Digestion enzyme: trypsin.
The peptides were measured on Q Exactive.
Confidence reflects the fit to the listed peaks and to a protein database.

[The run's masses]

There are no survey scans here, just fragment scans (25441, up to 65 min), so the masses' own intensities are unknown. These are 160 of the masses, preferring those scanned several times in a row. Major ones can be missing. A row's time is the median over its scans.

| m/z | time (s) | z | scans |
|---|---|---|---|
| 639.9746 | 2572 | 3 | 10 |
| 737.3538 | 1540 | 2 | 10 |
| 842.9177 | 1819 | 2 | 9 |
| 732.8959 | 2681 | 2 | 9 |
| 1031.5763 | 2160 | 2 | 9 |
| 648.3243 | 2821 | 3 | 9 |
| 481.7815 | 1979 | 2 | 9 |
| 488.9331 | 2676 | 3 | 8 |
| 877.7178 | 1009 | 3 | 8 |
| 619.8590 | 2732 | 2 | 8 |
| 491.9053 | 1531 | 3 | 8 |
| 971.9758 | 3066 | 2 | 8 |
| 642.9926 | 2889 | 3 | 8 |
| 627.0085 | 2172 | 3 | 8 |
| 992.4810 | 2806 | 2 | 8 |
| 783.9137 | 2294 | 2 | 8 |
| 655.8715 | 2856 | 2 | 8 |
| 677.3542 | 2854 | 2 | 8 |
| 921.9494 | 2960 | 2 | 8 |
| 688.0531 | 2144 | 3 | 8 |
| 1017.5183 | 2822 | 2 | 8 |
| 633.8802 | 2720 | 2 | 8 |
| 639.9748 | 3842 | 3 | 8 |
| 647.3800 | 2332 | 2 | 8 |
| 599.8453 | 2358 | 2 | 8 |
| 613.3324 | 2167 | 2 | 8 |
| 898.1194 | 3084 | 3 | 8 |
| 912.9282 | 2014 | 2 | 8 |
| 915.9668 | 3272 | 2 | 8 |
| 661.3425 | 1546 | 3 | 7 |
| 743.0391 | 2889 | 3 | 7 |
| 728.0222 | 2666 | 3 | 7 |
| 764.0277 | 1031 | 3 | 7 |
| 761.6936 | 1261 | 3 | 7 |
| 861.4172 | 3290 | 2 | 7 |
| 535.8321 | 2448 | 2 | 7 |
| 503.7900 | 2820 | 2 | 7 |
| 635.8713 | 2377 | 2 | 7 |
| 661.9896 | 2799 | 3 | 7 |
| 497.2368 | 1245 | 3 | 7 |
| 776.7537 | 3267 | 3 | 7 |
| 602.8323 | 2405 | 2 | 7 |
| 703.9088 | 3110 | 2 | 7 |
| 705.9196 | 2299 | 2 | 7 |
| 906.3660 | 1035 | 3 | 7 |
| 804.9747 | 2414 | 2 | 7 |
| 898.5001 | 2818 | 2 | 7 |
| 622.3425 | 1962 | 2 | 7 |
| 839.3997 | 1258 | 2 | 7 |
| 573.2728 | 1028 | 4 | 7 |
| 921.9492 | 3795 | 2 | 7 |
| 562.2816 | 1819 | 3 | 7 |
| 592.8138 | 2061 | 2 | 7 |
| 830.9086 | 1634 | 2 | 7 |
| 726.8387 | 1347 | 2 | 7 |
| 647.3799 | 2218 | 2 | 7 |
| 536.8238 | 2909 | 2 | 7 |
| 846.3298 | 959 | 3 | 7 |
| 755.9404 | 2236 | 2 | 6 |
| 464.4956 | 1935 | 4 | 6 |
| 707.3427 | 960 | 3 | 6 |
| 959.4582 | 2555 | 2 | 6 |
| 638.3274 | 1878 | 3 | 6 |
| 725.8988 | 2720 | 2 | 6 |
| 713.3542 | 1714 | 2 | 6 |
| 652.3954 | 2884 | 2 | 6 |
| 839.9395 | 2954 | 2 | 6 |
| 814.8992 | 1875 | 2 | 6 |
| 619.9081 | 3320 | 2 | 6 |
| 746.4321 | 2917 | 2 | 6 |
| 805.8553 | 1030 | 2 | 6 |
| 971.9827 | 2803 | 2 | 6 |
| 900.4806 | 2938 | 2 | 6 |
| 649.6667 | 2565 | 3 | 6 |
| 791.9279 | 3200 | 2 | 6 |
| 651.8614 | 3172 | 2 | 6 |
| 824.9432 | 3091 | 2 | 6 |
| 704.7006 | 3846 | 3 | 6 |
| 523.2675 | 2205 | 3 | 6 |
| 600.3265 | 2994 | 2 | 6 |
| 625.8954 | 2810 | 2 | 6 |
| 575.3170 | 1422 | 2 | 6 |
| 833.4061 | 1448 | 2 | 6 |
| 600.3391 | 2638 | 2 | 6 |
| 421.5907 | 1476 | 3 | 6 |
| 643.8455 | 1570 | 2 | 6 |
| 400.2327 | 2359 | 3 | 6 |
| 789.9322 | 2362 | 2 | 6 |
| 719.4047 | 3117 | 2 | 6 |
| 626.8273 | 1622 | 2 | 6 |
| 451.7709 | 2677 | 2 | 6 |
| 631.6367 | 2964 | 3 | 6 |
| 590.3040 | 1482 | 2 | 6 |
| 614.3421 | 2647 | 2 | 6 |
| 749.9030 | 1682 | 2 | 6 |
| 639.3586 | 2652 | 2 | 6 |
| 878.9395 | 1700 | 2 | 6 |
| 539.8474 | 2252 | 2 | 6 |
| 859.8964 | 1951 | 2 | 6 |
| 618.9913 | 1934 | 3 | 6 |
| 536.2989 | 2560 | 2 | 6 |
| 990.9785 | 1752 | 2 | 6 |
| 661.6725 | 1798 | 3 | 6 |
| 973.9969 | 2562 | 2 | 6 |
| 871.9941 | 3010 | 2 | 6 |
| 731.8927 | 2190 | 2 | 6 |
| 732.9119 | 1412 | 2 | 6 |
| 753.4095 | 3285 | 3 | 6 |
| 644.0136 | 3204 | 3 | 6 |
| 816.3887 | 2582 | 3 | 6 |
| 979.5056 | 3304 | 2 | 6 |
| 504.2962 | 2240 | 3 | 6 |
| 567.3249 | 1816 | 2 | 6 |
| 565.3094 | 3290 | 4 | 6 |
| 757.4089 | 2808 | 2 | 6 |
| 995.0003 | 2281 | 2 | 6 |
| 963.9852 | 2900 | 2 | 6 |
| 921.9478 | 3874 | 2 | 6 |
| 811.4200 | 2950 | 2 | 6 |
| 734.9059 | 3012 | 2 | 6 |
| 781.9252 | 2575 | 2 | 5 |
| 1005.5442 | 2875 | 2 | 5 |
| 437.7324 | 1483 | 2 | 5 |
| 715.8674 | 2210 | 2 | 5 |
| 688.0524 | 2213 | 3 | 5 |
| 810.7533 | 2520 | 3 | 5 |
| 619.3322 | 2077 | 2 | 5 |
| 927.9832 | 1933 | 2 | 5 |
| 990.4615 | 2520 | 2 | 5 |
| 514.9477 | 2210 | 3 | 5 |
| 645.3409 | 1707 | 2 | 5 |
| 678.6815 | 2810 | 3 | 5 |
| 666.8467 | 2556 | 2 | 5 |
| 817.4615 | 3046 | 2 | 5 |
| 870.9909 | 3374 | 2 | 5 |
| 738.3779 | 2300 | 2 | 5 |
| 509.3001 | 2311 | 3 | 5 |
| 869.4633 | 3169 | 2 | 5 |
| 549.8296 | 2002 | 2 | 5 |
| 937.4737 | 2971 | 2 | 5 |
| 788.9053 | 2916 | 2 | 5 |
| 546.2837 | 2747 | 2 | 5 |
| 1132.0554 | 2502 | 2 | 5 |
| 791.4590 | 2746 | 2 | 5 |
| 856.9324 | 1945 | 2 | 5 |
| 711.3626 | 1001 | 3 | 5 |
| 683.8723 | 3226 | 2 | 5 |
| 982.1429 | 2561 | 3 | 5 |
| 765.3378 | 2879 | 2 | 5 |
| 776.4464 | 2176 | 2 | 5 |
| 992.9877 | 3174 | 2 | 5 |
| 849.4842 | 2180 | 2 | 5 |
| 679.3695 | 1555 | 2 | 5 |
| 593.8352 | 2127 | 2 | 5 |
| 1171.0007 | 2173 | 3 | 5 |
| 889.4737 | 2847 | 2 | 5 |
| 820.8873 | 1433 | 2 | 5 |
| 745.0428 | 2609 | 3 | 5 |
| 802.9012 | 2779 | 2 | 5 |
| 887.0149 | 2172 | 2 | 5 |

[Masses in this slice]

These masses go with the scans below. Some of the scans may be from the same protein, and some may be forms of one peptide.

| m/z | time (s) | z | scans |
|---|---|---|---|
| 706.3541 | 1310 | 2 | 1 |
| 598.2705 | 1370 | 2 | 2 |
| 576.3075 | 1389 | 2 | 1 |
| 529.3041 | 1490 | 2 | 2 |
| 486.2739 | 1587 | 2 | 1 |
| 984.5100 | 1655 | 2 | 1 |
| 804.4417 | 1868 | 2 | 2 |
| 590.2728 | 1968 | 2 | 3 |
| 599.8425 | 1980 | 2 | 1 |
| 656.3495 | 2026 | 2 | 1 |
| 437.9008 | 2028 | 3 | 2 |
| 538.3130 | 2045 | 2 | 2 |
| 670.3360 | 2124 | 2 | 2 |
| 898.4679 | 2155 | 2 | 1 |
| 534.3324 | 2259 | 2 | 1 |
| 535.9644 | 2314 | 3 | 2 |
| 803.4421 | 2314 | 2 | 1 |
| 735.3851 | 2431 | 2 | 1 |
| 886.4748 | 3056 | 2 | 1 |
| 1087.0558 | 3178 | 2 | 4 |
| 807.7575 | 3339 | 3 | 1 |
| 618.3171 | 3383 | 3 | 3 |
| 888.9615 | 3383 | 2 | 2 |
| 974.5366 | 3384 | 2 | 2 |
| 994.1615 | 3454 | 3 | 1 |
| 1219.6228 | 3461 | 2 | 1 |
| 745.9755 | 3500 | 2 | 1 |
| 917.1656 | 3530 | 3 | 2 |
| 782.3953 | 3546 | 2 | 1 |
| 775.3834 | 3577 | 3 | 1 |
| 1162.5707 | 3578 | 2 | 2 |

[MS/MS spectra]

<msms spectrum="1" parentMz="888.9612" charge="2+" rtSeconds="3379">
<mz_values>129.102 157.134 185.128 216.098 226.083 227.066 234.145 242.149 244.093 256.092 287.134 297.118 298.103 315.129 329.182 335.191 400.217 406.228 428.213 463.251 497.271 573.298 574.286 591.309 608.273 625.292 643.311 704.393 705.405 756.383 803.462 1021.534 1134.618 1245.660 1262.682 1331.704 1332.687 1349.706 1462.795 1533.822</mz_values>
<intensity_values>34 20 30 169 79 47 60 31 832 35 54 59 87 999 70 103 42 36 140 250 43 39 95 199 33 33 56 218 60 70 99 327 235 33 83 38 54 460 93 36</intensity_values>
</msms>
What it could be:
1. NEAISQLMSVIQGATSK (99%)
Peak annotations: 129.102 y1-H2O | 157.134 internal-AI-CO | 185.128 internal-AI | 216.098 a2 | 226.083 b2-H2O | 227.066 b2-NH3 | 234.145 y2 | 242.149 internal-QL | 244.093 b2 | 287.134 a3 | 297.118 b3-H2O | 298.103 b3-NH3 | 315.129 b3 | 329.182 internal-ISQ | 335.191 y3 | 400.217 a4 | 406.228 y4 | 428.213 b4 | 463.251 y5 | 573.298 y6-H2O | 574.286 y6-NH3 | 591.309 y6 | 625.292 b6-H2O | 643.311 b6 | 704.393 y7 | 756.383 b7 | 803.462 y8 | 1021.534 y10 | 1134.618 y11 | 1245.660 y12-NH3 | 1262.682 y12 | 1331.704 y13-H2O | 1332.687 y13-NH3 | 1349.706 y13 | 1462.795 y14 | 1533.822 y15

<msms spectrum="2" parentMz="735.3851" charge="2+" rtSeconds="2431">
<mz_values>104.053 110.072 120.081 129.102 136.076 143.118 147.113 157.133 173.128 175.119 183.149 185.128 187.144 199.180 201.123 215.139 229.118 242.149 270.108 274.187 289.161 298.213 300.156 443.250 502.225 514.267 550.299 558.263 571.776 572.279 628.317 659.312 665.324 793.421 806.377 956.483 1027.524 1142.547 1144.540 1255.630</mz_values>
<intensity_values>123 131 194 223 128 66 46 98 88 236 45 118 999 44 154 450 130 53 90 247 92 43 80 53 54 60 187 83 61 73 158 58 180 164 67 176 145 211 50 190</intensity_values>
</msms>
What it could be:
1. TILDAYKDFEVR (99%)
Peak annotations: 120.081 Imm-F | 136.076 Imm-Y | 175.119 y1 | 187.144 a2 | 201.123 internal-LD-CO | 215.139 b2 | 229.118 internal-LD | 274.187 y2 | 300.156 internal-LDA | 443.250 b4 | 514.267 y8^2 | 550.299 y4 | 571.776 y9^2 | 572.279 y9^2 isotope | 628.317 y10^2 | 665.324 y5 | 793.421 y6 | 956.483 y7 | 1027.524 y8 | 1142.547 y9 | 1255.630 y10

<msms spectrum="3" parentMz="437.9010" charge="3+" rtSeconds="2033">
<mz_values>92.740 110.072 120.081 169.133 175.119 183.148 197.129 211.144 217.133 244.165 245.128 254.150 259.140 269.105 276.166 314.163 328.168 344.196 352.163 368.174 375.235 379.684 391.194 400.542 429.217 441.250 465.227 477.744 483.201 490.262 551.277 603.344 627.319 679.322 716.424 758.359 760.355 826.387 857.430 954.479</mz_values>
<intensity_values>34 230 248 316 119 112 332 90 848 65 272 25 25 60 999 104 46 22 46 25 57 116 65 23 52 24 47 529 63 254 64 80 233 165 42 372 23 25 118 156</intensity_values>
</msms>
What it could be:
1. LPFPVMHVDTR (99%)
Peak annotations: 110.072 Imm-H | 120.081 Imm-F | 169.133 internal-PV-CO | 175.119 y1 | 183.148 a2 | 197.129 internal-PV | 211.144 b2 | 217.133 internal-PF-CO | 245.128 internal-PF | 259.140 y2-NH3 | 269.105 internal-MH | 276.166 y2 | 314.163 y5^2 | 328.168 internal-PVM | 344.196 internal-FPV | 352.163 internal-HVD | 368.174 internal-VMH | 379.684 y6^2 | 391.194 y3 | 429.217 y7^2 | 441.250 internal-PFPV | 465.227 internal-PVMH | 477.744 y8^2 | 483.201 internal-MHVD | 490.262 y4 | 551.277 y9^2 | 627.319 y5 | 679.322 internal-PVMHVD | 758.359 y6 | 857.430 y7 | 954.479 y8

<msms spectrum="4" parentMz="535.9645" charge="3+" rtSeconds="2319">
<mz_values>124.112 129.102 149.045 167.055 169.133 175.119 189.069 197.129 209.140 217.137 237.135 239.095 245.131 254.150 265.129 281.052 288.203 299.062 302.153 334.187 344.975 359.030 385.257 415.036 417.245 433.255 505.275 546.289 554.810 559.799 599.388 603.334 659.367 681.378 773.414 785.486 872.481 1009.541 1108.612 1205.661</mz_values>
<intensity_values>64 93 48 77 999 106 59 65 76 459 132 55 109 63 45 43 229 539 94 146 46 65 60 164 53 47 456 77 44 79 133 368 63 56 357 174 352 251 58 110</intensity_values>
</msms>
What it could be:
1. LMGVPVHVNIEEIR (99%)
Peak annotations: 169.133 internal-VP-CO | 175.119 y1 | 189.069 internal-MG | 197.129 internal-VP | 209.140 internal-VH-CO | 217.137 a2 | 237.135 internal-VH | 245.131 b2 | 254.150 internal-GVP | 288.203 y2 | 302.153 b3 | 334.187 internal-PVH | 417.245 y3 | 433.255 internal-VPVH | 505.275 y8^2 | 546.289 y4 | 554.810 y9^2 | 603.334 y10^2 | 659.367 y5 | 681.378 y12^2 | 773.414 y6 | 872.481 y7 | 1009.541 y8 | 1108.612 y9 | 1205.661 y10

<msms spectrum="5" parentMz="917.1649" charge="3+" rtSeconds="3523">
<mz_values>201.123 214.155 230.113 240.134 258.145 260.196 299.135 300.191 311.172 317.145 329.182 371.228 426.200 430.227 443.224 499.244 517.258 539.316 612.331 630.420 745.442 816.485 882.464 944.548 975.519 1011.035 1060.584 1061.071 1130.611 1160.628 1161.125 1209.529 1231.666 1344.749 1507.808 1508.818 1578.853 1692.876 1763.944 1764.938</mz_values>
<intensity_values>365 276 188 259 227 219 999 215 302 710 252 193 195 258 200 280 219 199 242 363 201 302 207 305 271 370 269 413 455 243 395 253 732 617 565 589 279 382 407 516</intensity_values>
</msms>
What it could be:
1. STQISLVASVANAYLTWQADKELLK (99%)
Peak annotations: 201.123 internal-IS | 230.113 internal-TQ | 240.134 internal-KE-H2O | 258.145 internal-KE | 260.196 y2 | 299.135 b3-H2O | 300.191 internal-SLV | 311.172 internal-QIS-H2O | 317.145 b3 | 329.182 internal-QIS | 371.228 internal-KEL | 430.227 b4 | 443.224 internal-QADK | 499.244 b5-H2O | 517.258 b5 | 612.331 b6-H2O | 630.420 y5 | 745.442 y6 | 816.485 y7 | 882.464 y15^2 | 944.548 y8 | 975.519 y17^2 | 1011.035 y18^2 | 1060.584 y19^2 | 1130.611 y9 | 1160.628 y21^2 | 1161.125 y21^2 isotope | 1231.666 y10 | 1344.749 y11 | 1507.808 y12 | 1508.818 y12 isotope | 1578.853 y13 | 1692.876 y14 | 1763.944 y15 | 1764.938 y15 isotope

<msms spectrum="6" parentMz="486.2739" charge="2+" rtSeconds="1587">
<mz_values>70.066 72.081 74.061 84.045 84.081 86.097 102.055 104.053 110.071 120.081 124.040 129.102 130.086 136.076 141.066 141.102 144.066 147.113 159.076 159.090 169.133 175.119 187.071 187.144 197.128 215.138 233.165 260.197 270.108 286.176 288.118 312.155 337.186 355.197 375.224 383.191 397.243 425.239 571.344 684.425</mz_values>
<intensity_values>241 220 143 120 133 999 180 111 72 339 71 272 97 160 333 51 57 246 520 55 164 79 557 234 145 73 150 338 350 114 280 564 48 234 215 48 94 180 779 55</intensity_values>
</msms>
What it could be:
1. GETLPVDLK (99%)
Peak annotations: 70.066 Imm-P | 72.081 Imm-V | 74.061 Imm-T | 84.045 Imm-E-H2O | 84.081 Imm-K-NH3 | 86.097 Imm-L/I | 102.055 Imm-E | 129.102 y1-H2O | 130.086 y1-NH3 | 147.113 y1 | 159.076 a2 | 169.133 internal-PV-CO | 187.071 b2 | 187.144 internal-TL-CO | 197.128 internal-PV | 215.138 internal-TL | 260.197 y2 | 270.108 b3-H2O | 286.176 y5^2 | 288.118 b3 | 312.155 internal-PVD | 375.224 y3 | 383.191 b4-H2O | 425.239 internal-LPVD | 571.344 y5 | 684.425 y6

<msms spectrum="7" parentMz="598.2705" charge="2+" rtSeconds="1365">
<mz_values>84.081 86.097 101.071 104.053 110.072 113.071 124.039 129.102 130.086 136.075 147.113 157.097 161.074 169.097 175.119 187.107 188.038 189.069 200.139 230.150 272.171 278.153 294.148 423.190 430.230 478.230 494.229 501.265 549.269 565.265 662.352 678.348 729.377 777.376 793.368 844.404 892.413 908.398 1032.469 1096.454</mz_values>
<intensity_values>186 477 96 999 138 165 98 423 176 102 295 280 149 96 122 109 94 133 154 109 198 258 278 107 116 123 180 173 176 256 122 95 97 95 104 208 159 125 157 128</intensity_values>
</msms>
What it could be:
1. VGMDDLAAEM(+15.99)K (95%)
Peak annotations: 84.081 Imm-K-NH3 | 86.097 Imm-L/I | 104.053 Imm-M | 129.102 a2 | 130.086 y1-NH3 | 147.113 y1 | 157.097 b2 | 161.074 internal-GM-CO | 189.069 internal-GM | 230.150 y2-CH4SO | 294.148 y2 | 423.190 y3 | 430.230 y4-CH4SO | 494.229 y4 | 501.265 y5-CH4SO | 565.265 y5 | 678.348 y6 | 729.377 y7-CH4SO | 793.368 y7 | 844.404 y8-CH4SO | 908.398 y8 | 1032.469 y10-CH4SO | 1096.454 y10

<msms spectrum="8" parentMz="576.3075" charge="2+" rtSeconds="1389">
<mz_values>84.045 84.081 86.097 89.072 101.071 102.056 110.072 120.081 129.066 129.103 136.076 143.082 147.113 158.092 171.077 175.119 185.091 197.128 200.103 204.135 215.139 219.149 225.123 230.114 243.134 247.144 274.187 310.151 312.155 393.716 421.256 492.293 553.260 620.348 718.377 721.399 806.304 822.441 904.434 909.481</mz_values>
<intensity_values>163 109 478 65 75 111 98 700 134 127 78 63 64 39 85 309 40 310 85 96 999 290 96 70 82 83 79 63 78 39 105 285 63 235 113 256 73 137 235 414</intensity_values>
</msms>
What it could be:
1. EISTTQAFVR (99%)
Peak annotations: 84.045 Imm-E-H2O | 86.097 Imm-L/I | 101.071 Imm-Q | 102.056 a1 | 120.081 Imm-F | 158.092 y1-NH3 | 175.119 y1 | 200.103 internal-QA | 215.139 a2 | 219.149 internal-FV-CO | 225.123 b2-H2O | 230.114 internal-TQ | 243.134 b2 | 247.144 internal-FV | 274.187 y2 | 312.155 b3-H2O | 421.256 y3 | 492.293 y4 | 620.348 y5 | 721.399 y6 | 822.441 y7 | 909.481 y8

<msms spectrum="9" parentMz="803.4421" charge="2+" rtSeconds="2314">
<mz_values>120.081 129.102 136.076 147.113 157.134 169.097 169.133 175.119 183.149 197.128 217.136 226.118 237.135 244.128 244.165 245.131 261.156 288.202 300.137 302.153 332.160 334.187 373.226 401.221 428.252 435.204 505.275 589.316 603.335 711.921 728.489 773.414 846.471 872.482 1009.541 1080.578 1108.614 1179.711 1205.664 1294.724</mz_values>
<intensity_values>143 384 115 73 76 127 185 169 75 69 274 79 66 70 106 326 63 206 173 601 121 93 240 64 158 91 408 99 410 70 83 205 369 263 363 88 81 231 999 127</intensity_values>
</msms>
The same neutral mass as scan 4, in a different charge state and at about the same time. Shared peaks include scan 4's y2, y6, y7, y8, y8^2, y9, y10 and y10^2.
What it could be:
1. LMGVPVHVNIEEIR (99%)
Peak annotations: 169.133 internal-VP-CO | 175.119 y1 | 197.128 internal-VP | 217.136 a2 | 237.135 internal-VH | 245.131 b2 | 288.202 y2 | 302.153 b3 | 334.187 internal-PVH | 373.226 a4 | 401.221 b4 | 505.275 y8^2 | 603.335 y10^2 | 773.414 y6 | 872.482 y7 | 1009.541 y8 | 1108.614 y9 | 1205.664 y10

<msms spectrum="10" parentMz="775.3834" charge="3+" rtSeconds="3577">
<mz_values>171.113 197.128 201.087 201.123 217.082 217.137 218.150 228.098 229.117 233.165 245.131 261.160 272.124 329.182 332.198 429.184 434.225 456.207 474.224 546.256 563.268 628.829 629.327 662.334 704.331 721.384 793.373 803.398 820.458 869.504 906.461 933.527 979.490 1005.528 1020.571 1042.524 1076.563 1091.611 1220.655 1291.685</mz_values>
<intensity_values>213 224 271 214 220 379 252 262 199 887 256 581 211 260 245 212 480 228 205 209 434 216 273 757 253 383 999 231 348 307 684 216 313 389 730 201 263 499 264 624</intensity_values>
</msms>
What it could be:
1. ASSLDMVVAGTSEAVLMVESEAK (99%)
Peak annotations: 171.113 internal-VA | 201.087 internal-EA | 201.123 y2-NH3 | 217.082 internal-SE | 217.137 internal-LM-CO | 218.150 y2 | 228.098 b3-H2O | 229.117 internal-LD | 245.131 internal-LM | 329.182 y3-H2O | 434.225 y4 | 456.207 b5-H2O | 474.224 b5 | 563.268 y5 | 662.334 y6 | 704.331 b7 | 793.373 y7 | 803.398 b8 | 906.461 y8 | 1005.528 y9 | 1076.563 y10

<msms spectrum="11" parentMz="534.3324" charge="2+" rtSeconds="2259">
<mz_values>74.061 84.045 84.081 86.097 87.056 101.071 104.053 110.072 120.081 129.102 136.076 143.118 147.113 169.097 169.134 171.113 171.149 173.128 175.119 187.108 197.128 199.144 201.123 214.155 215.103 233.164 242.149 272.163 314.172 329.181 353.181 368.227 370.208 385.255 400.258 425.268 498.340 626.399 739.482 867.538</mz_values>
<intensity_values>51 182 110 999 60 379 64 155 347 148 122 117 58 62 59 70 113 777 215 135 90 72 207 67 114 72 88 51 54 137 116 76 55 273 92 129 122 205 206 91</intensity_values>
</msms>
What it could be:
1. SIQLQIPLR (99%)
Peak annotations: 84.045 Imm-Q-NH3 | 86.097 Imm-L/I | 101.071 Imm-Q | 173.128 a2 | 175.119 y1 | 201.123 b2 | 214.155 internal-IQ-CO | 242.149 internal-IQ | 329.181 b3 | 368.227 y3-NH3 | 370.208 internal-QLQ | 385.255 y3 | 498.340 y4 | 626.399 y5 | 739.482 y6 | 867.538 y7

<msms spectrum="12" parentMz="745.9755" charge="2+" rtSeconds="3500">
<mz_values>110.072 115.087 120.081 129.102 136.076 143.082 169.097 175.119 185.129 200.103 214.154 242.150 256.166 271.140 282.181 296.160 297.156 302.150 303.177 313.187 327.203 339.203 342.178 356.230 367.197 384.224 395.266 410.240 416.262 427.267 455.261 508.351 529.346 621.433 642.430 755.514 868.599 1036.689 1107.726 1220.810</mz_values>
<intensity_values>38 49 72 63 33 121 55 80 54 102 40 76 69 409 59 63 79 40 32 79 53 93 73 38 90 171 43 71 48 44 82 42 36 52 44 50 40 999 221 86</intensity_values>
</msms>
What it could be:
1. AAQLAPALLLLLQR (99%)
Peak annotations: 115.087 a2 | 143.082 b2 | 169.097 internal-AP | 175.119 y1 | 185.129 internal-LA | 200.103 internal-AQ | 214.154 internal-QL-CO | 242.150 internal-QL | 271.140 b3 | 282.181 internal-LAP | 303.177 y2 | 313.187 internal-AQL | 356.230 a4 | 367.197 b4-NH3 | 384.224 b4 | 395.266 internal-PALL | 410.240 internal-QLAP | 416.262 y3 | 427.267 a5 | 455.261 b5 | 508.351 internal-PALLL | 529.346 y4 | 621.433 internal-PALLLL | 642.430 y5 | 755.514 y6 | 868.599 y7 | 1036.689 y9 | 1107.726 y10 | 1220.810 y11

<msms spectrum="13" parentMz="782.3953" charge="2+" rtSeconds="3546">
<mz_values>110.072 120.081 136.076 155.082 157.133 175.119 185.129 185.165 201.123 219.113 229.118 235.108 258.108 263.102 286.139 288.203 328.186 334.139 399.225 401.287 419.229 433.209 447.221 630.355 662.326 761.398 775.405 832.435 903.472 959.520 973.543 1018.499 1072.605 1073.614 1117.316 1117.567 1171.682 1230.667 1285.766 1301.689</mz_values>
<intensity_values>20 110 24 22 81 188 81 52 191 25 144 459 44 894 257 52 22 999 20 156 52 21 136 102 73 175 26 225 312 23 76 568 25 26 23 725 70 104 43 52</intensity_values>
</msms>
What it could be:
1. DFAIVDAAMNDLIR (99%)
Peak annotations: 120.081 Imm-F | 157.133 internal-AI-CO | 175.119 y1 | 185.129 internal-AI | 201.123 internal-DL-CO | 219.113 internal-FA | 229.118 internal-DL | 235.108 a2 | 258.108 internal-DAA | 263.102 b2 | 286.139 internal-VDA | 288.203 y2 | 328.186 internal-IVD | 334.139 b3 | 399.225 internal-AIVD | 401.287 y3 | 419.229 a4 | 447.221 b4 | 630.355 y5 | 761.398 y6 | 832.435 y7 | 903.472 y8 | 1018.499 y9 | 1117.567 y10 | 1301.689 y12

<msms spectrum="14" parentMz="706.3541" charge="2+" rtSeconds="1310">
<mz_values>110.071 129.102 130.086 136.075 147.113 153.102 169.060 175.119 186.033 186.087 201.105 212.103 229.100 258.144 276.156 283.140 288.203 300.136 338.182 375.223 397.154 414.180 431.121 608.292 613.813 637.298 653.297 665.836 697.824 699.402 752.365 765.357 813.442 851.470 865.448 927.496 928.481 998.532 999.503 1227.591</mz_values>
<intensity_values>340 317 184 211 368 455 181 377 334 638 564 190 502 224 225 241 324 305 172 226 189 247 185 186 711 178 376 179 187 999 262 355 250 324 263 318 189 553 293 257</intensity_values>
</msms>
What it could be:
1. ANPMANNPGGIVEK (99%)
Peak annotations: 129.102 y1-H2O | 130.086 y1-NH3 | 147.113 y1 | 169.060 b2-NH3 | 186.087 b2 | 201.105 internal-PM-CO | 212.103 internal-NP | 229.100 internal-PM | 258.144 y2-H2O | 276.156 y2 | 283.140 b3 | 300.136 internal-PMA | 375.223 y3 | 397.154 b4-NH3 | 414.180 b4 | 613.813 y12^2 | 699.402 y7 | 813.442 y8 | 927.496 y9 | 998.532 y10

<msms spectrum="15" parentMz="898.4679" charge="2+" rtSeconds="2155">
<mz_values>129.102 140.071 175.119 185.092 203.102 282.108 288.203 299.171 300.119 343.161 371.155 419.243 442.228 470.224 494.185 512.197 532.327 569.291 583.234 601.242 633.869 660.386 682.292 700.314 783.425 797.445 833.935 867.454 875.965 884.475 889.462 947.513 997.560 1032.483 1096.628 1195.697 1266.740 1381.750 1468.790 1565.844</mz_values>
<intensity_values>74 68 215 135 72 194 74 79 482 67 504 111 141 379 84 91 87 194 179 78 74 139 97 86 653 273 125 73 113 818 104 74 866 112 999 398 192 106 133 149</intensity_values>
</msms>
What it could be:
1. ETPSDAVVISHQLMLR (99%)
Peak annotations: 175.119 y1 | 185.092 internal-PS | 203.102 a2 | 282.108 internal-PSD-H2O | 288.203 y2 | 300.119 internal-PSD | 371.155 internal-PSDA | 419.243 y3 | 470.224 internal-PSDAV | 512.197 b5-H2O | 532.327 y4 | 569.291 internal-PSDAVV | 583.234 b6-H2O | 601.242 b6 | 633.869 y11^2 | 660.386 y5 | 700.314 b7 | 783.425 y14^2 | 797.445 y6 | 867.454 y7-NH3 | 884.475 y7 | 889.462 precursor-H2O^2 | 997.560 y8 | 1096.628 y9 | 1195.697 y10 | 1266.740 y11 | 1381.750 y12 | 1468.790 y13 | 1565.844 y14

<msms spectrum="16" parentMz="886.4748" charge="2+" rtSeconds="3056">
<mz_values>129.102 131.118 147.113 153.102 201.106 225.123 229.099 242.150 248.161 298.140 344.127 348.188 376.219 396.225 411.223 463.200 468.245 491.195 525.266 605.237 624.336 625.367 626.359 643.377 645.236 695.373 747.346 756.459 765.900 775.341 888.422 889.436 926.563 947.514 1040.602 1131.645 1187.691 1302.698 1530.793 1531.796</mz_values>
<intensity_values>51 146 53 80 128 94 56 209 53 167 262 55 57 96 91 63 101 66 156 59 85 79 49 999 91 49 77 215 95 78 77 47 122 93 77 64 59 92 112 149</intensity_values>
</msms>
What it could be:
1. LQPMDFNGIIPGLQTK (99%)
Peak annotations: 129.102 y1-H2O | 147.113 y1 | 201.106 internal-PM-CO | 225.123 b2-NH3 | 229.099 internal-PM | 242.150 b2 | 248.161 y2 | 344.127 internal-PMD | 376.219 y3 | 396.225 internal-PGLQ | 491.195 internal-PMDF | 605.237 internal-PMDFN | 625.367 y6-H2O | 643.377 y6 | 756.459 y7 | 765.900 y14^2 | 926.563 y9 | 1040.602 y10 | 1187.691 y11 | 1302.698 y12 | 1530.793 y14 | 1531.796 y14 isotope

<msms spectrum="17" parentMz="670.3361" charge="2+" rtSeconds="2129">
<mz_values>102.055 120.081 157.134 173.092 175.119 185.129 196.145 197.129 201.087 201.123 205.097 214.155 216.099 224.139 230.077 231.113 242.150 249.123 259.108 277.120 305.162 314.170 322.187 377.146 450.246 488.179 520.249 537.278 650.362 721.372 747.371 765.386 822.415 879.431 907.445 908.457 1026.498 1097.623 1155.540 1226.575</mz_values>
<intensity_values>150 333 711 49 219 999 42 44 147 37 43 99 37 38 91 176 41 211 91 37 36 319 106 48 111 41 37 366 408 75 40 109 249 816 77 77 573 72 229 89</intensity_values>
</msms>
What it could be:
1. LAEFGGDISQFR (99%)
Peak annotations: 102.055 Imm-E | 120.081 Imm-F | 157.134 a2 | 173.092 internal-AE-CO | 175.119 y1 | 185.129 b2 | 201.087 internal-AE | 201.123 internal-IS | 205.097 internal-FG | 216.099 internal-SQ | 230.077 internal-GGD | 249.123 internal-EF-CO | 259.108 internal-EF-H2O | 277.120 internal-EF | 305.162 y2-NH3 | 314.170 b3 | 322.187 y2 | 377.146 internal-FGGD | 450.246 y3 | 520.249 y4-NH3 | 537.278 y4 | 650.362 y5 | 747.371 y6-H2O | 765.386 y6 | 822.415 y7 | 879.431 y8 | 1026.498 y9 | 1155.540 y10 | 1226.575 y11

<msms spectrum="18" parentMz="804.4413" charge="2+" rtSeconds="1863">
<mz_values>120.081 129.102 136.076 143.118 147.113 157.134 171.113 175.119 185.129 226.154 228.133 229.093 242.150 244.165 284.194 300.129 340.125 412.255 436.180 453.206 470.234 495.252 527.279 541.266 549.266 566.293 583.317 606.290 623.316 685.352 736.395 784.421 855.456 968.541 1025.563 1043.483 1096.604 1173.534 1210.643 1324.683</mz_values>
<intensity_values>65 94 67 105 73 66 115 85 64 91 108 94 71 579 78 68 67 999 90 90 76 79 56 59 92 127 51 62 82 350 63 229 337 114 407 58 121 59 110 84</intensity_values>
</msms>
What it could be:
1. GLINNAGLAVGTDPAPK (99%)
Peak annotations: 129.102 y1-H2O | 143.118 a2 | 147.113 y1 | 157.134 internal-LA-CO | 171.113 b2 | 185.129 internal-LA | 226.154 y2-H2O | 228.133 internal-IN | 229.093 internal-NN | 242.150 internal-AGL | 244.165 y2 | 284.194 b3 | 300.129 internal-NNA | 412.255 y4 | 495.252 b5-NH3 | 527.279 y5 | 566.293 b6-NH3 | 583.317 b6 | 623.316 b7-NH3 | 685.352 y7 | 736.395 b8-NH3 | 784.421 y8 | 855.456 y9 | 968.541 y10 | 1025.563 y11 | 1096.604 y12 | 1210.643 y13 | 1324.683 y14

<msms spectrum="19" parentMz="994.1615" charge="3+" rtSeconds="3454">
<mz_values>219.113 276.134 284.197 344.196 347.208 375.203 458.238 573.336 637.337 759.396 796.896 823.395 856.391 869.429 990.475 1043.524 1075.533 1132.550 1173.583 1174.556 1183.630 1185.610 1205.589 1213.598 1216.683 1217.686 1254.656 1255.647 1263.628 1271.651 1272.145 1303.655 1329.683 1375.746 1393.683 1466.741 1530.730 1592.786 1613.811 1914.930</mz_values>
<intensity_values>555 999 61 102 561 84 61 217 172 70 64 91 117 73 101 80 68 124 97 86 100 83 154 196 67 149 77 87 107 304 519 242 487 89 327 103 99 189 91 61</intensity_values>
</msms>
What it could be:
1. FAGVPVFNGLTAEFHPTQMIADTLTM(+15.99)R (90%)
Peak annotations: 219.113 b2 | 276.134 b3 | 344.196 internal-PVF | 347.208 a4 | 375.203 b4 | 458.238 internal-PVFN | 573.336 y5-CH4SO | 637.337 y5 | 759.396 y7-CH4SO | 823.395 y7 | 1173.583 y21-CH4SO^2 | 1205.589 y21^2 | 1303.655 b13 | 1329.683 y12-CH4SO | 1393.683 y12 | 1466.741 y13-CH4SO | 1530.730 y13 | 1613.811 y14-CH4SO | 1914.930 y17-CH4SO

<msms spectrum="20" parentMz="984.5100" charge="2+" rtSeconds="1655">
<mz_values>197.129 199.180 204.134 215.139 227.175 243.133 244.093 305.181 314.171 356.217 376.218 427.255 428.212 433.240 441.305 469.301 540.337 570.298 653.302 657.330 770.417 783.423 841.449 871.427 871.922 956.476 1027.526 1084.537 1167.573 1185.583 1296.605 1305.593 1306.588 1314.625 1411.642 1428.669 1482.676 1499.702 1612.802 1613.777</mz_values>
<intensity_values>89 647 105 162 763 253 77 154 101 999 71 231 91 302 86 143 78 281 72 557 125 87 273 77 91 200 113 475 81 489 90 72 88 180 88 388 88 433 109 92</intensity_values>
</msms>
What it could be:
1. LIEIANETGADAISHGATGK (99%)
Peak annotations: 199.180 a2 | 204.134 y2 | 215.139 internal-IE-CO | 227.175 b2 | 243.133 internal-IE | 244.093 internal-NE | 305.181 y3 | 314.171 internal-EIA | 356.217 b3 | 376.218 y4 | 427.255 internal-IEIA | 428.212 internal-EIAN | 433.240 y5 | 441.305 a4 | 469.301 b4 | 540.337 b5 | 570.298 y6 | 657.330 y7 | 770.417 y8 | 783.423 b7 | 841.449 y9 | 871.427 y18^2 | 871.922 y18^2 isotope | 956.476 y10 | 1084.537 y12 | 1167.573 y13-H2O | 1185.583 y13 | 1296.605 y14-H2O | 1314.625 y14 | 1411.642 y15-NH3 | 1428.669 y15 | 1482.676 y16-NH3 | 1499.702 y16 | 1612.802 y17

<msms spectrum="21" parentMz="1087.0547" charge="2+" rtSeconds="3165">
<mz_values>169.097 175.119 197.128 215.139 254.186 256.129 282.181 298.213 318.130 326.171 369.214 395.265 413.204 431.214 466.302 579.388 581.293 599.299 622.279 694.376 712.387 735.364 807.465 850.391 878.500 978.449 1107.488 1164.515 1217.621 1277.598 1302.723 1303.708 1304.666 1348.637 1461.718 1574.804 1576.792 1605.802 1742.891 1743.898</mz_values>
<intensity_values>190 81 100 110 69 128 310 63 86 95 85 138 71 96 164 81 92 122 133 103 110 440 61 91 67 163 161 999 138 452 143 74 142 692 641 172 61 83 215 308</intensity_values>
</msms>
What it could be: unassigned

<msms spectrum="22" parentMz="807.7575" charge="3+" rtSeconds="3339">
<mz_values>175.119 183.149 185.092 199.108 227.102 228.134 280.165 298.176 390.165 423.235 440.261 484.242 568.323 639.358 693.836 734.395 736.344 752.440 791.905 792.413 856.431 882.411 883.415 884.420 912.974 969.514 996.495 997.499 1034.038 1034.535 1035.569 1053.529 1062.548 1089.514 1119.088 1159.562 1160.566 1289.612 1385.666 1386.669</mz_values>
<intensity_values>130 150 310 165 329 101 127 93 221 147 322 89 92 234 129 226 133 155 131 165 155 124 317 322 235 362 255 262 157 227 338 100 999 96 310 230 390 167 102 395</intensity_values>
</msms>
What it could be:
1. SPIGELIEN(+0.98)RFEPWLAQPPAR (98%)
Peak annotations: 175.119 y1 | 185.092 b2 | 199.108 internal-EP-CO | 227.102 internal-EP | 280.165 b3-H2O | 298.176 b3 | 423.235 y4-NH3 | 440.261 y4 | 484.242 b5 | 568.323 y5 | 639.358 y6 | 734.395 y12^2 | 752.440 y7 | 791.905 y13^2 | 792.413 y13^2 isotope | 856.431 y14^2 | 912.974 y15^2 | 969.514 y16^2 | 1034.038 y17^2 | 1034.535 y17^2 isotope | 1035.569 y9 | 1062.548 y18^2 | 1119.088 y19^2

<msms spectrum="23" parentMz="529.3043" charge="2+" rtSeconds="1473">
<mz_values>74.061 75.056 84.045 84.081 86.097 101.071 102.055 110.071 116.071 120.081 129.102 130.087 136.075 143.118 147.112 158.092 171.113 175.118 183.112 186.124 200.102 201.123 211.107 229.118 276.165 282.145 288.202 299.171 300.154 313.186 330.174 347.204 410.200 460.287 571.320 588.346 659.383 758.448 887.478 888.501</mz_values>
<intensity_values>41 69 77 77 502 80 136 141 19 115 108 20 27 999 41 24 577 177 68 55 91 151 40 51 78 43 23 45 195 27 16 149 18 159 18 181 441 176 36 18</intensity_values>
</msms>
What it could be:
1. GIEVAQIATR (99%)
Peak annotations: 74.061 Imm-T | 84.045 Imm-E-H2O | 86.097 Imm-L/I | 101.071 Imm-Q | 102.055 Imm-E | 143.118 a2 | 158.092 y1-NH3 | 171.113 b2 | 175.118 y1 | 200.102 internal-AQ | 201.123 internal-EV-CO | 211.107 internal-EV-H2O | 229.118 internal-EV | 276.165 y2 | 282.145 b3-H2O | 299.171 internal-VAQ | 300.154 b3 | 313.186 internal-AQI | 330.174 y3-NH3 | 347.204 y3 | 460.287 y4 | 571.320 y5-NH3 | 588.346 y5 | 659.383 y6 | 758.448 y7

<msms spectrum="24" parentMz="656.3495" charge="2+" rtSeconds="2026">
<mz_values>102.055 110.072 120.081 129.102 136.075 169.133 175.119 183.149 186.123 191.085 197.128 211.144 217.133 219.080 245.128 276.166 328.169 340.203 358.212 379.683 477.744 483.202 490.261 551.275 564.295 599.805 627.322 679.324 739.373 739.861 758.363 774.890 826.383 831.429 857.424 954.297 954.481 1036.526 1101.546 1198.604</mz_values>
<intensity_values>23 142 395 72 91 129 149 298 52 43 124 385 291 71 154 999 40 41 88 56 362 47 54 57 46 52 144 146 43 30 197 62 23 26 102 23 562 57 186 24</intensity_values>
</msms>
Same neutral mass as scan 3, at another charge and at about the same time. The peaks in common include scan 3's y4, y5, y6, y6^2, y7, y8, y8^2 and y9^2.
What it could be:
1. LPFPVMHVDTR (99%)
Peak annotations: 110.072 Imm-H | 120.081 Imm-F | 169.133 internal-PV-CO | 175.119 y1 | 183.149 a2 | 197.128 internal-PV | 211.144 b2 | 217.133 internal-PF-CO | 245.128 internal-PF | 276.166 y2 | 328.169 internal-PVM | 340.203 b3-H2O | 358.212 b3 | 379.683 y6^2 | 477.744 y8^2 | 483.202 internal-MHVD | 490.261 y4 | 551.275 y9^2 | 564.295 internal-PVMHV | 599.805 y10^2 | 627.322 y5 | 679.324 internal-PVMHVD | 758.363 y6 | 857.424 y7 | 954.481 y8 | 1036.526 b9 | 1101.546 y9 | 1198.604 y10

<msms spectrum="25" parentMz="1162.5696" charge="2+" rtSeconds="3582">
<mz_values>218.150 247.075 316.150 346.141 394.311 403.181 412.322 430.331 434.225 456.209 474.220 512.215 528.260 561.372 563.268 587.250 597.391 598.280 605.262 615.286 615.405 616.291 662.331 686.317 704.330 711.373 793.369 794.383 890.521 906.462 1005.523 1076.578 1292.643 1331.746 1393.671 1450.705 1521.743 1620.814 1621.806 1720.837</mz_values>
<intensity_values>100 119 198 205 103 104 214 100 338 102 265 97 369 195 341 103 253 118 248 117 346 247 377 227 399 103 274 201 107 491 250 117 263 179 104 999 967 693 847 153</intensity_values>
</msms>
The same neutral mass as scan 10, in a different charge state and at about the same time. The peaks in common include that scan's y2, y4, y5, y6, y7, y8, y9 and y10.
What it could be:
1. ASSLDMVVAGTSEAVLMVESEAK (99%)
Peak annotations: 218.150 y2 | 247.075 internal-DM | 316.150 internal-SLD | 346.141 internal-DMV | 403.181 internal-SSLD | 434.225 y4 | 456.209 b5-H2O | 474.220 b5 | 563.268 y5 | 587.250 b6-H2O | 605.262 b6 | 662.331 y6 | 686.317 b7-H2O | 704.330 b7 | 793.369 y7 | 906.462 y8 | 1005.523 y9 | 1076.578 y10 | 1292.643 y12 | 1393.671 y13 | 1450.705 y14 | 1521.743 y15 | 1620.814 y16 | 1621.806 y16 isotope

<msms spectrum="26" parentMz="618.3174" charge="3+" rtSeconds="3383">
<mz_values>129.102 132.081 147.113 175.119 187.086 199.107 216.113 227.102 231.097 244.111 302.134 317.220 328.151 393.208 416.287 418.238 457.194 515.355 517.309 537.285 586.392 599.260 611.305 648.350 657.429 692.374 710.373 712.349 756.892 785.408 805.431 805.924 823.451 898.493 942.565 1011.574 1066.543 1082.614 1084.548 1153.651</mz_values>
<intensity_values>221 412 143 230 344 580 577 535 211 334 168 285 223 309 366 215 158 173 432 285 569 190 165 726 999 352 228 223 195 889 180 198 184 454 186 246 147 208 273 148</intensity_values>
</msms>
What it could be:
1. GWPETEAALIHMVTAAR (99%)
Peak annotations: 175.119 y1 | 199.107 internal-PE-CO | 216.113 a2 | 227.102 internal-PE | 231.097 internal-ET | 244.111 b2 | 302.134 internal-TEA | 328.151 internal-PET | 393.208 y7^2 | 418.238 y4 | 457.194 internal-PETE | 517.309 y5 | 537.285 y15^3 | 648.350 y6 | 692.374 y13^2 | 756.892 y14^2 | 785.408 y7 | 898.493 y8 | 1011.574 y9 | 1082.614 y10 | 1153.651 y11

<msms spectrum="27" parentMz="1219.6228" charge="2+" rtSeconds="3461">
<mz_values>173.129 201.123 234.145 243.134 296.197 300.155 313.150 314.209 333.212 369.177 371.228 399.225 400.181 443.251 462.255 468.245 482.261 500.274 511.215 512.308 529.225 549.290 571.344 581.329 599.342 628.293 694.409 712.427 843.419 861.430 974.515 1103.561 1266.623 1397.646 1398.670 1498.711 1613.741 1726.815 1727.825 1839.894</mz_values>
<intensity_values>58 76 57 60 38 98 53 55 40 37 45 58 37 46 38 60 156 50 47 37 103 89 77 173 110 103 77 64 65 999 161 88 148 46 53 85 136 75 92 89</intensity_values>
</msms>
What it could be:
1. SILEGVLLDTMYEIPSQSEVSK (99%)
Peak annotations: 173.129 a2 | 201.123 b2 | 234.145 y2 | 243.134 internal-LE | 296.197 b3-H2O | 300.155 internal-LEG | 313.150 internal-PSQ | 314.209 b3 | 333.212 y3 | 399.225 internal-LEGV | 400.181 internal-PSQS | 443.251 b4 | 462.255 y4 | 482.261 b5-H2O | 500.274 b5 | 529.225 internal-PSQSE | 549.290 y5 | 571.344 a6 | 581.329 b6-H2O | 599.342 b6 | 628.293 internal-PSQSEV | 694.409 b7-H2O | 712.427 b7 | 843.419 y8-H2O | 861.430 y8 | 974.515 y9 | 1103.561 y10 | 1266.623 y11 | 1397.646 y12 | 1498.711 y13 | 1613.741 y14 | 1726.815 y15 | 1727.825 y15 isotope | 1839.894 y16

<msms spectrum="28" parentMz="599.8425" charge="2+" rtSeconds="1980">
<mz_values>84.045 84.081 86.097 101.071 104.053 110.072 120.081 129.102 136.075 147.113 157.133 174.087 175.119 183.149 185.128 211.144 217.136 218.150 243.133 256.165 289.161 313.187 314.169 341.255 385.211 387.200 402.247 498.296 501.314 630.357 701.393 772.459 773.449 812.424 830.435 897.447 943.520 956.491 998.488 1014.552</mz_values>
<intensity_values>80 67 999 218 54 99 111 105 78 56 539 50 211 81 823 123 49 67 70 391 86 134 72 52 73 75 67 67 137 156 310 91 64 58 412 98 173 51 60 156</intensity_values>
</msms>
What it could be:
1. LAALEAEVLNR (99%)
Peak annotations: 84.045 Imm-E-H2O | 86.097 Imm-L/I | 157.133 a2 | 175.119 y1 | 185.128 b2 | 243.133 internal-LE | 256.165 b3 | 289.161 y2 | 314.169 internal-ALE | 385.211 internal-AALE | 402.247 y3 | 498.296 b5 | 501.314 y4 | 630.357 y5 | 701.393 y6 | 812.424 y7-H2O | 830.435 y7 | 943.520 y8 | 1014.552 y9

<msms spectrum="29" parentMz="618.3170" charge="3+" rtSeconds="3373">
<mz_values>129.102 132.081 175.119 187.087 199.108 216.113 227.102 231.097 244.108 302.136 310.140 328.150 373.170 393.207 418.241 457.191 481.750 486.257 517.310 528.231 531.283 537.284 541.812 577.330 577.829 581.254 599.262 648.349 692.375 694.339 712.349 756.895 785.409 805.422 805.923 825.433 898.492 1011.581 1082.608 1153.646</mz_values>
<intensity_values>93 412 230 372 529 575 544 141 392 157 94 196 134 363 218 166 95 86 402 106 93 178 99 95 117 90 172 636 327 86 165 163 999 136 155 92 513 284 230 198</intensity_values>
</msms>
Same precursor as scan 26 and at about the same time. The peaks in common include that scan's y7^2, y8, y9, y10, y11, y13^2, y14^2 and y15^3.
What it could be:
1. GWPETEAALIHMVTAAR (99%)
Peak annotations: 175.119 y1 | 199.108 internal-PE-CO | 216.113 a2 | 227.102 internal-PE | 231.097 internal-ET | 244.108 b2 | 302.136 internal-TEA | 310.140 internal-PET-H2O | 328.150 internal-PET | 373.170 internal-TEAA | 393.207 y7^2 | 418.241 y4 | 457.191 internal-PETE | 517.310 y5 | 528.231 internal-PETEA | 537.284 y15^3 | 541.812 y10^2 | 577.330 y11^2 | 577.829 y11^2 isotope | 648.349 y6 | 692.375 y13^2 | 756.895 y14^2 | 785.409 y7 | 805.422 y15^2 | 805.923 y15^2 isotope | 898.492 y8 | 1011.581 y9 | 1082.608 y10 | 1153.646 y11

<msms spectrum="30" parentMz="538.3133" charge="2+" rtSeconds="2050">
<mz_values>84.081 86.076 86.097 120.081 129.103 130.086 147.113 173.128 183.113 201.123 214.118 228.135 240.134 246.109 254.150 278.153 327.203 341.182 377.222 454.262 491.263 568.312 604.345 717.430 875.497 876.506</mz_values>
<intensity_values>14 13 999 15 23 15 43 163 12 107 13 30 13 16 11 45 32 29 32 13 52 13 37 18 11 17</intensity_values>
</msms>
What it could be:
1. ISGTLLNVMK (99%)
Peak annotations: 84.081 Imm-K-NH3 | 86.097 Imm-L/I | 129.103 y1-H2O | 130.086 y1-NH3 | 147.113 y1 | 173.128 a2 | 183.113 b2-H2O | 201.123 b2 | 214.118 internal-NV | 228.135 internal-LN | 240.134 b3-H2O | 246.109 internal-SGT | 278.153 y2 | 327.203 internal-LNV | 341.182 b4-H2O | 377.222 y3 | 454.262 b5-H2O | 491.263 y4 | 604.345 y5 | 717.430 y6 | 875.497 y8

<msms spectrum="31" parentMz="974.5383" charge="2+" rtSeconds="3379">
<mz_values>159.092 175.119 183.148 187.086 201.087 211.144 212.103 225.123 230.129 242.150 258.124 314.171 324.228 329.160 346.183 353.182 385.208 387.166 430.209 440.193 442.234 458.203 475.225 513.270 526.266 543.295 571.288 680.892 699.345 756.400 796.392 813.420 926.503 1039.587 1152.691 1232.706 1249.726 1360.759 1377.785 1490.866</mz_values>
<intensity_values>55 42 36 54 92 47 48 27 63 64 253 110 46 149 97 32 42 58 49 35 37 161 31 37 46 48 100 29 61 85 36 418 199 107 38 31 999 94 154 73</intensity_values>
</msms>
What it could be:
1. AWAELQPLLIGPLAEGNR (99%)
Peak annotations: 159.092 Imm-W | 175.119 y1 | 183.148 internal-PL-CO | 201.087 internal-AE | 211.144 internal-PL | 230.129 a2 | 242.150 internal-LQ | 258.124 b2 | 314.171 internal-AEL | 324.228 internal-PLL | 329.160 b3 | 346.183 y3 | 387.166 internal-WAE | 430.209 a4 | 440.193 b4-H2O | 458.203 b4 | 475.225 y4 | 543.295 a5 | 571.288 b5 | 699.345 b6 | 756.400 y7 | 796.392 b7 | 813.420 y8 | 926.503 y9 | 1039.587 y10 | 1232.706 y12-NH3 | 1249.726 y12 | 1360.759 y13-NH3 | 1377.785 y13 | 1490.866 y14

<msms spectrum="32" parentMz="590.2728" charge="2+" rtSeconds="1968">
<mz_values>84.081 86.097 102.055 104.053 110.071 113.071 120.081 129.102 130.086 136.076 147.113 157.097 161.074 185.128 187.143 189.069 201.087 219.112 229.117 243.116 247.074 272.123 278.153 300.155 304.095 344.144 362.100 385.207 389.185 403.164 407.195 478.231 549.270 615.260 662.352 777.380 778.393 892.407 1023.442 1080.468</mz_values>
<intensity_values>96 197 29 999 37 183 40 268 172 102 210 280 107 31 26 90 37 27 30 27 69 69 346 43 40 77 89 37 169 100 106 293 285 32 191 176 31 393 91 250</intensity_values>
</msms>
Relative to scan 7, this peptide measures about 16.00 Da lighter. Recurring here: scan 7's b2 and y1. Moved by the same mass: scan 7's y2 to 278.153, y3 to 407.195, y4 to 478.231, y5 to 549.270, y6 to 662.352.
What it could be:
1. VGMDDLAAEMK (99%)
Peak annotations: 84.081 Imm-K-NH3 | 86.097 Imm-L/I | 102.055 Imm-E | 104.053 Imm-M | 129.102 a2 | 130.086 y1-NH3 | 147.113 y1 | 157.097 b2 | 161.074 internal-GM-CO | 185.128 internal-LA | 189.069 internal-GM | 201.087 internal-AE | 229.117 internal-DL | 247.074 internal-MD | 272.123 internal-AAE | 278.153 y2 | 300.155 internal-DLA | 304.095 internal-GMD | 344.144 internal-DDL | 362.100 internal-MDD | 385.207 internal-LAAE | 389.185 y3-H2O | 403.164 b4 | 407.195 y3 | 478.231 y4 | 549.270 y5 | 662.352 y6 | 777.380 y7 | 892.407 y8 | 1023.442 y9 | 1080.468 y10

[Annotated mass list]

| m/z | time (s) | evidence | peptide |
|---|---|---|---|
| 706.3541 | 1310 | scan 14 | ANPMANNPGGIVEK |
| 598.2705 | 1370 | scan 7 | VGMDDLAAEM(+15.99)K |
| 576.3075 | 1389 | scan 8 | EISTTQAFVR |
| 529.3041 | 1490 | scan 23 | GIEVAQIATR |
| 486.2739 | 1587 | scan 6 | GETLPVDLK |
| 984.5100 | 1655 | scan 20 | LIEIANETGADAISHGATGK |
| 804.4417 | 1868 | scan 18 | GLINNAGLAVGTDPAPK |
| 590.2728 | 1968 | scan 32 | VGMDDLAAEMK |
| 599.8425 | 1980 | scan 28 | LAALEAEVLNR |
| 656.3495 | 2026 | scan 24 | LPFPVMHVDTR |
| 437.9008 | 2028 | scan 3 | LPFPVMHVDTR |
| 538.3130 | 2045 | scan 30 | ISGTLLNVMK |
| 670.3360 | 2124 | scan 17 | LAEFGGDISQFR |
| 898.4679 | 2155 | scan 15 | ETPSDAVVISHQLMLR |
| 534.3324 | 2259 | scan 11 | SIQLQIPLR |
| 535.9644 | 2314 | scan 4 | LMGVPVHVNIEEIR |
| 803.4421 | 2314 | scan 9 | LMGVPVHVNIEEIR |
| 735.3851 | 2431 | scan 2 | TILDAYKDFEVR |
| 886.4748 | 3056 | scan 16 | LQPMDFNGIIPGLQTK |
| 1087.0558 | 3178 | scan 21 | unknown |
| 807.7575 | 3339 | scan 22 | SPIGELIEN(+0.98)RFEPWLAQPPAR |
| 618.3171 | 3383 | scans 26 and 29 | GWPETEAALIHMVTAAR |
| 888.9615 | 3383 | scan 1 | NEAISQLMSVIQGATSK |
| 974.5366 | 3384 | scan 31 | AWAELQPLLIGPLAEGNR |
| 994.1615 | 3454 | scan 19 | FAGVPVFNGLTAEFHPTQMIADTLTM(+15.99)R |
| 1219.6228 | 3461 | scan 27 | SILEGVLLDTMYEIPSQSEVSK |
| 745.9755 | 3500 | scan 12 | AAQLAPALLLLLQR |
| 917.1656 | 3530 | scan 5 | STQISLVASVANAYLTWQADKELLK |
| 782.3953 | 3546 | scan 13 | DFAIVDAAMNDLIR |
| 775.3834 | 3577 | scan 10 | ASSLDMVVAGTSEAVLMVESEAK |
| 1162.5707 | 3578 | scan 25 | ASSLDMVVAGTSEAVLMVESEAK |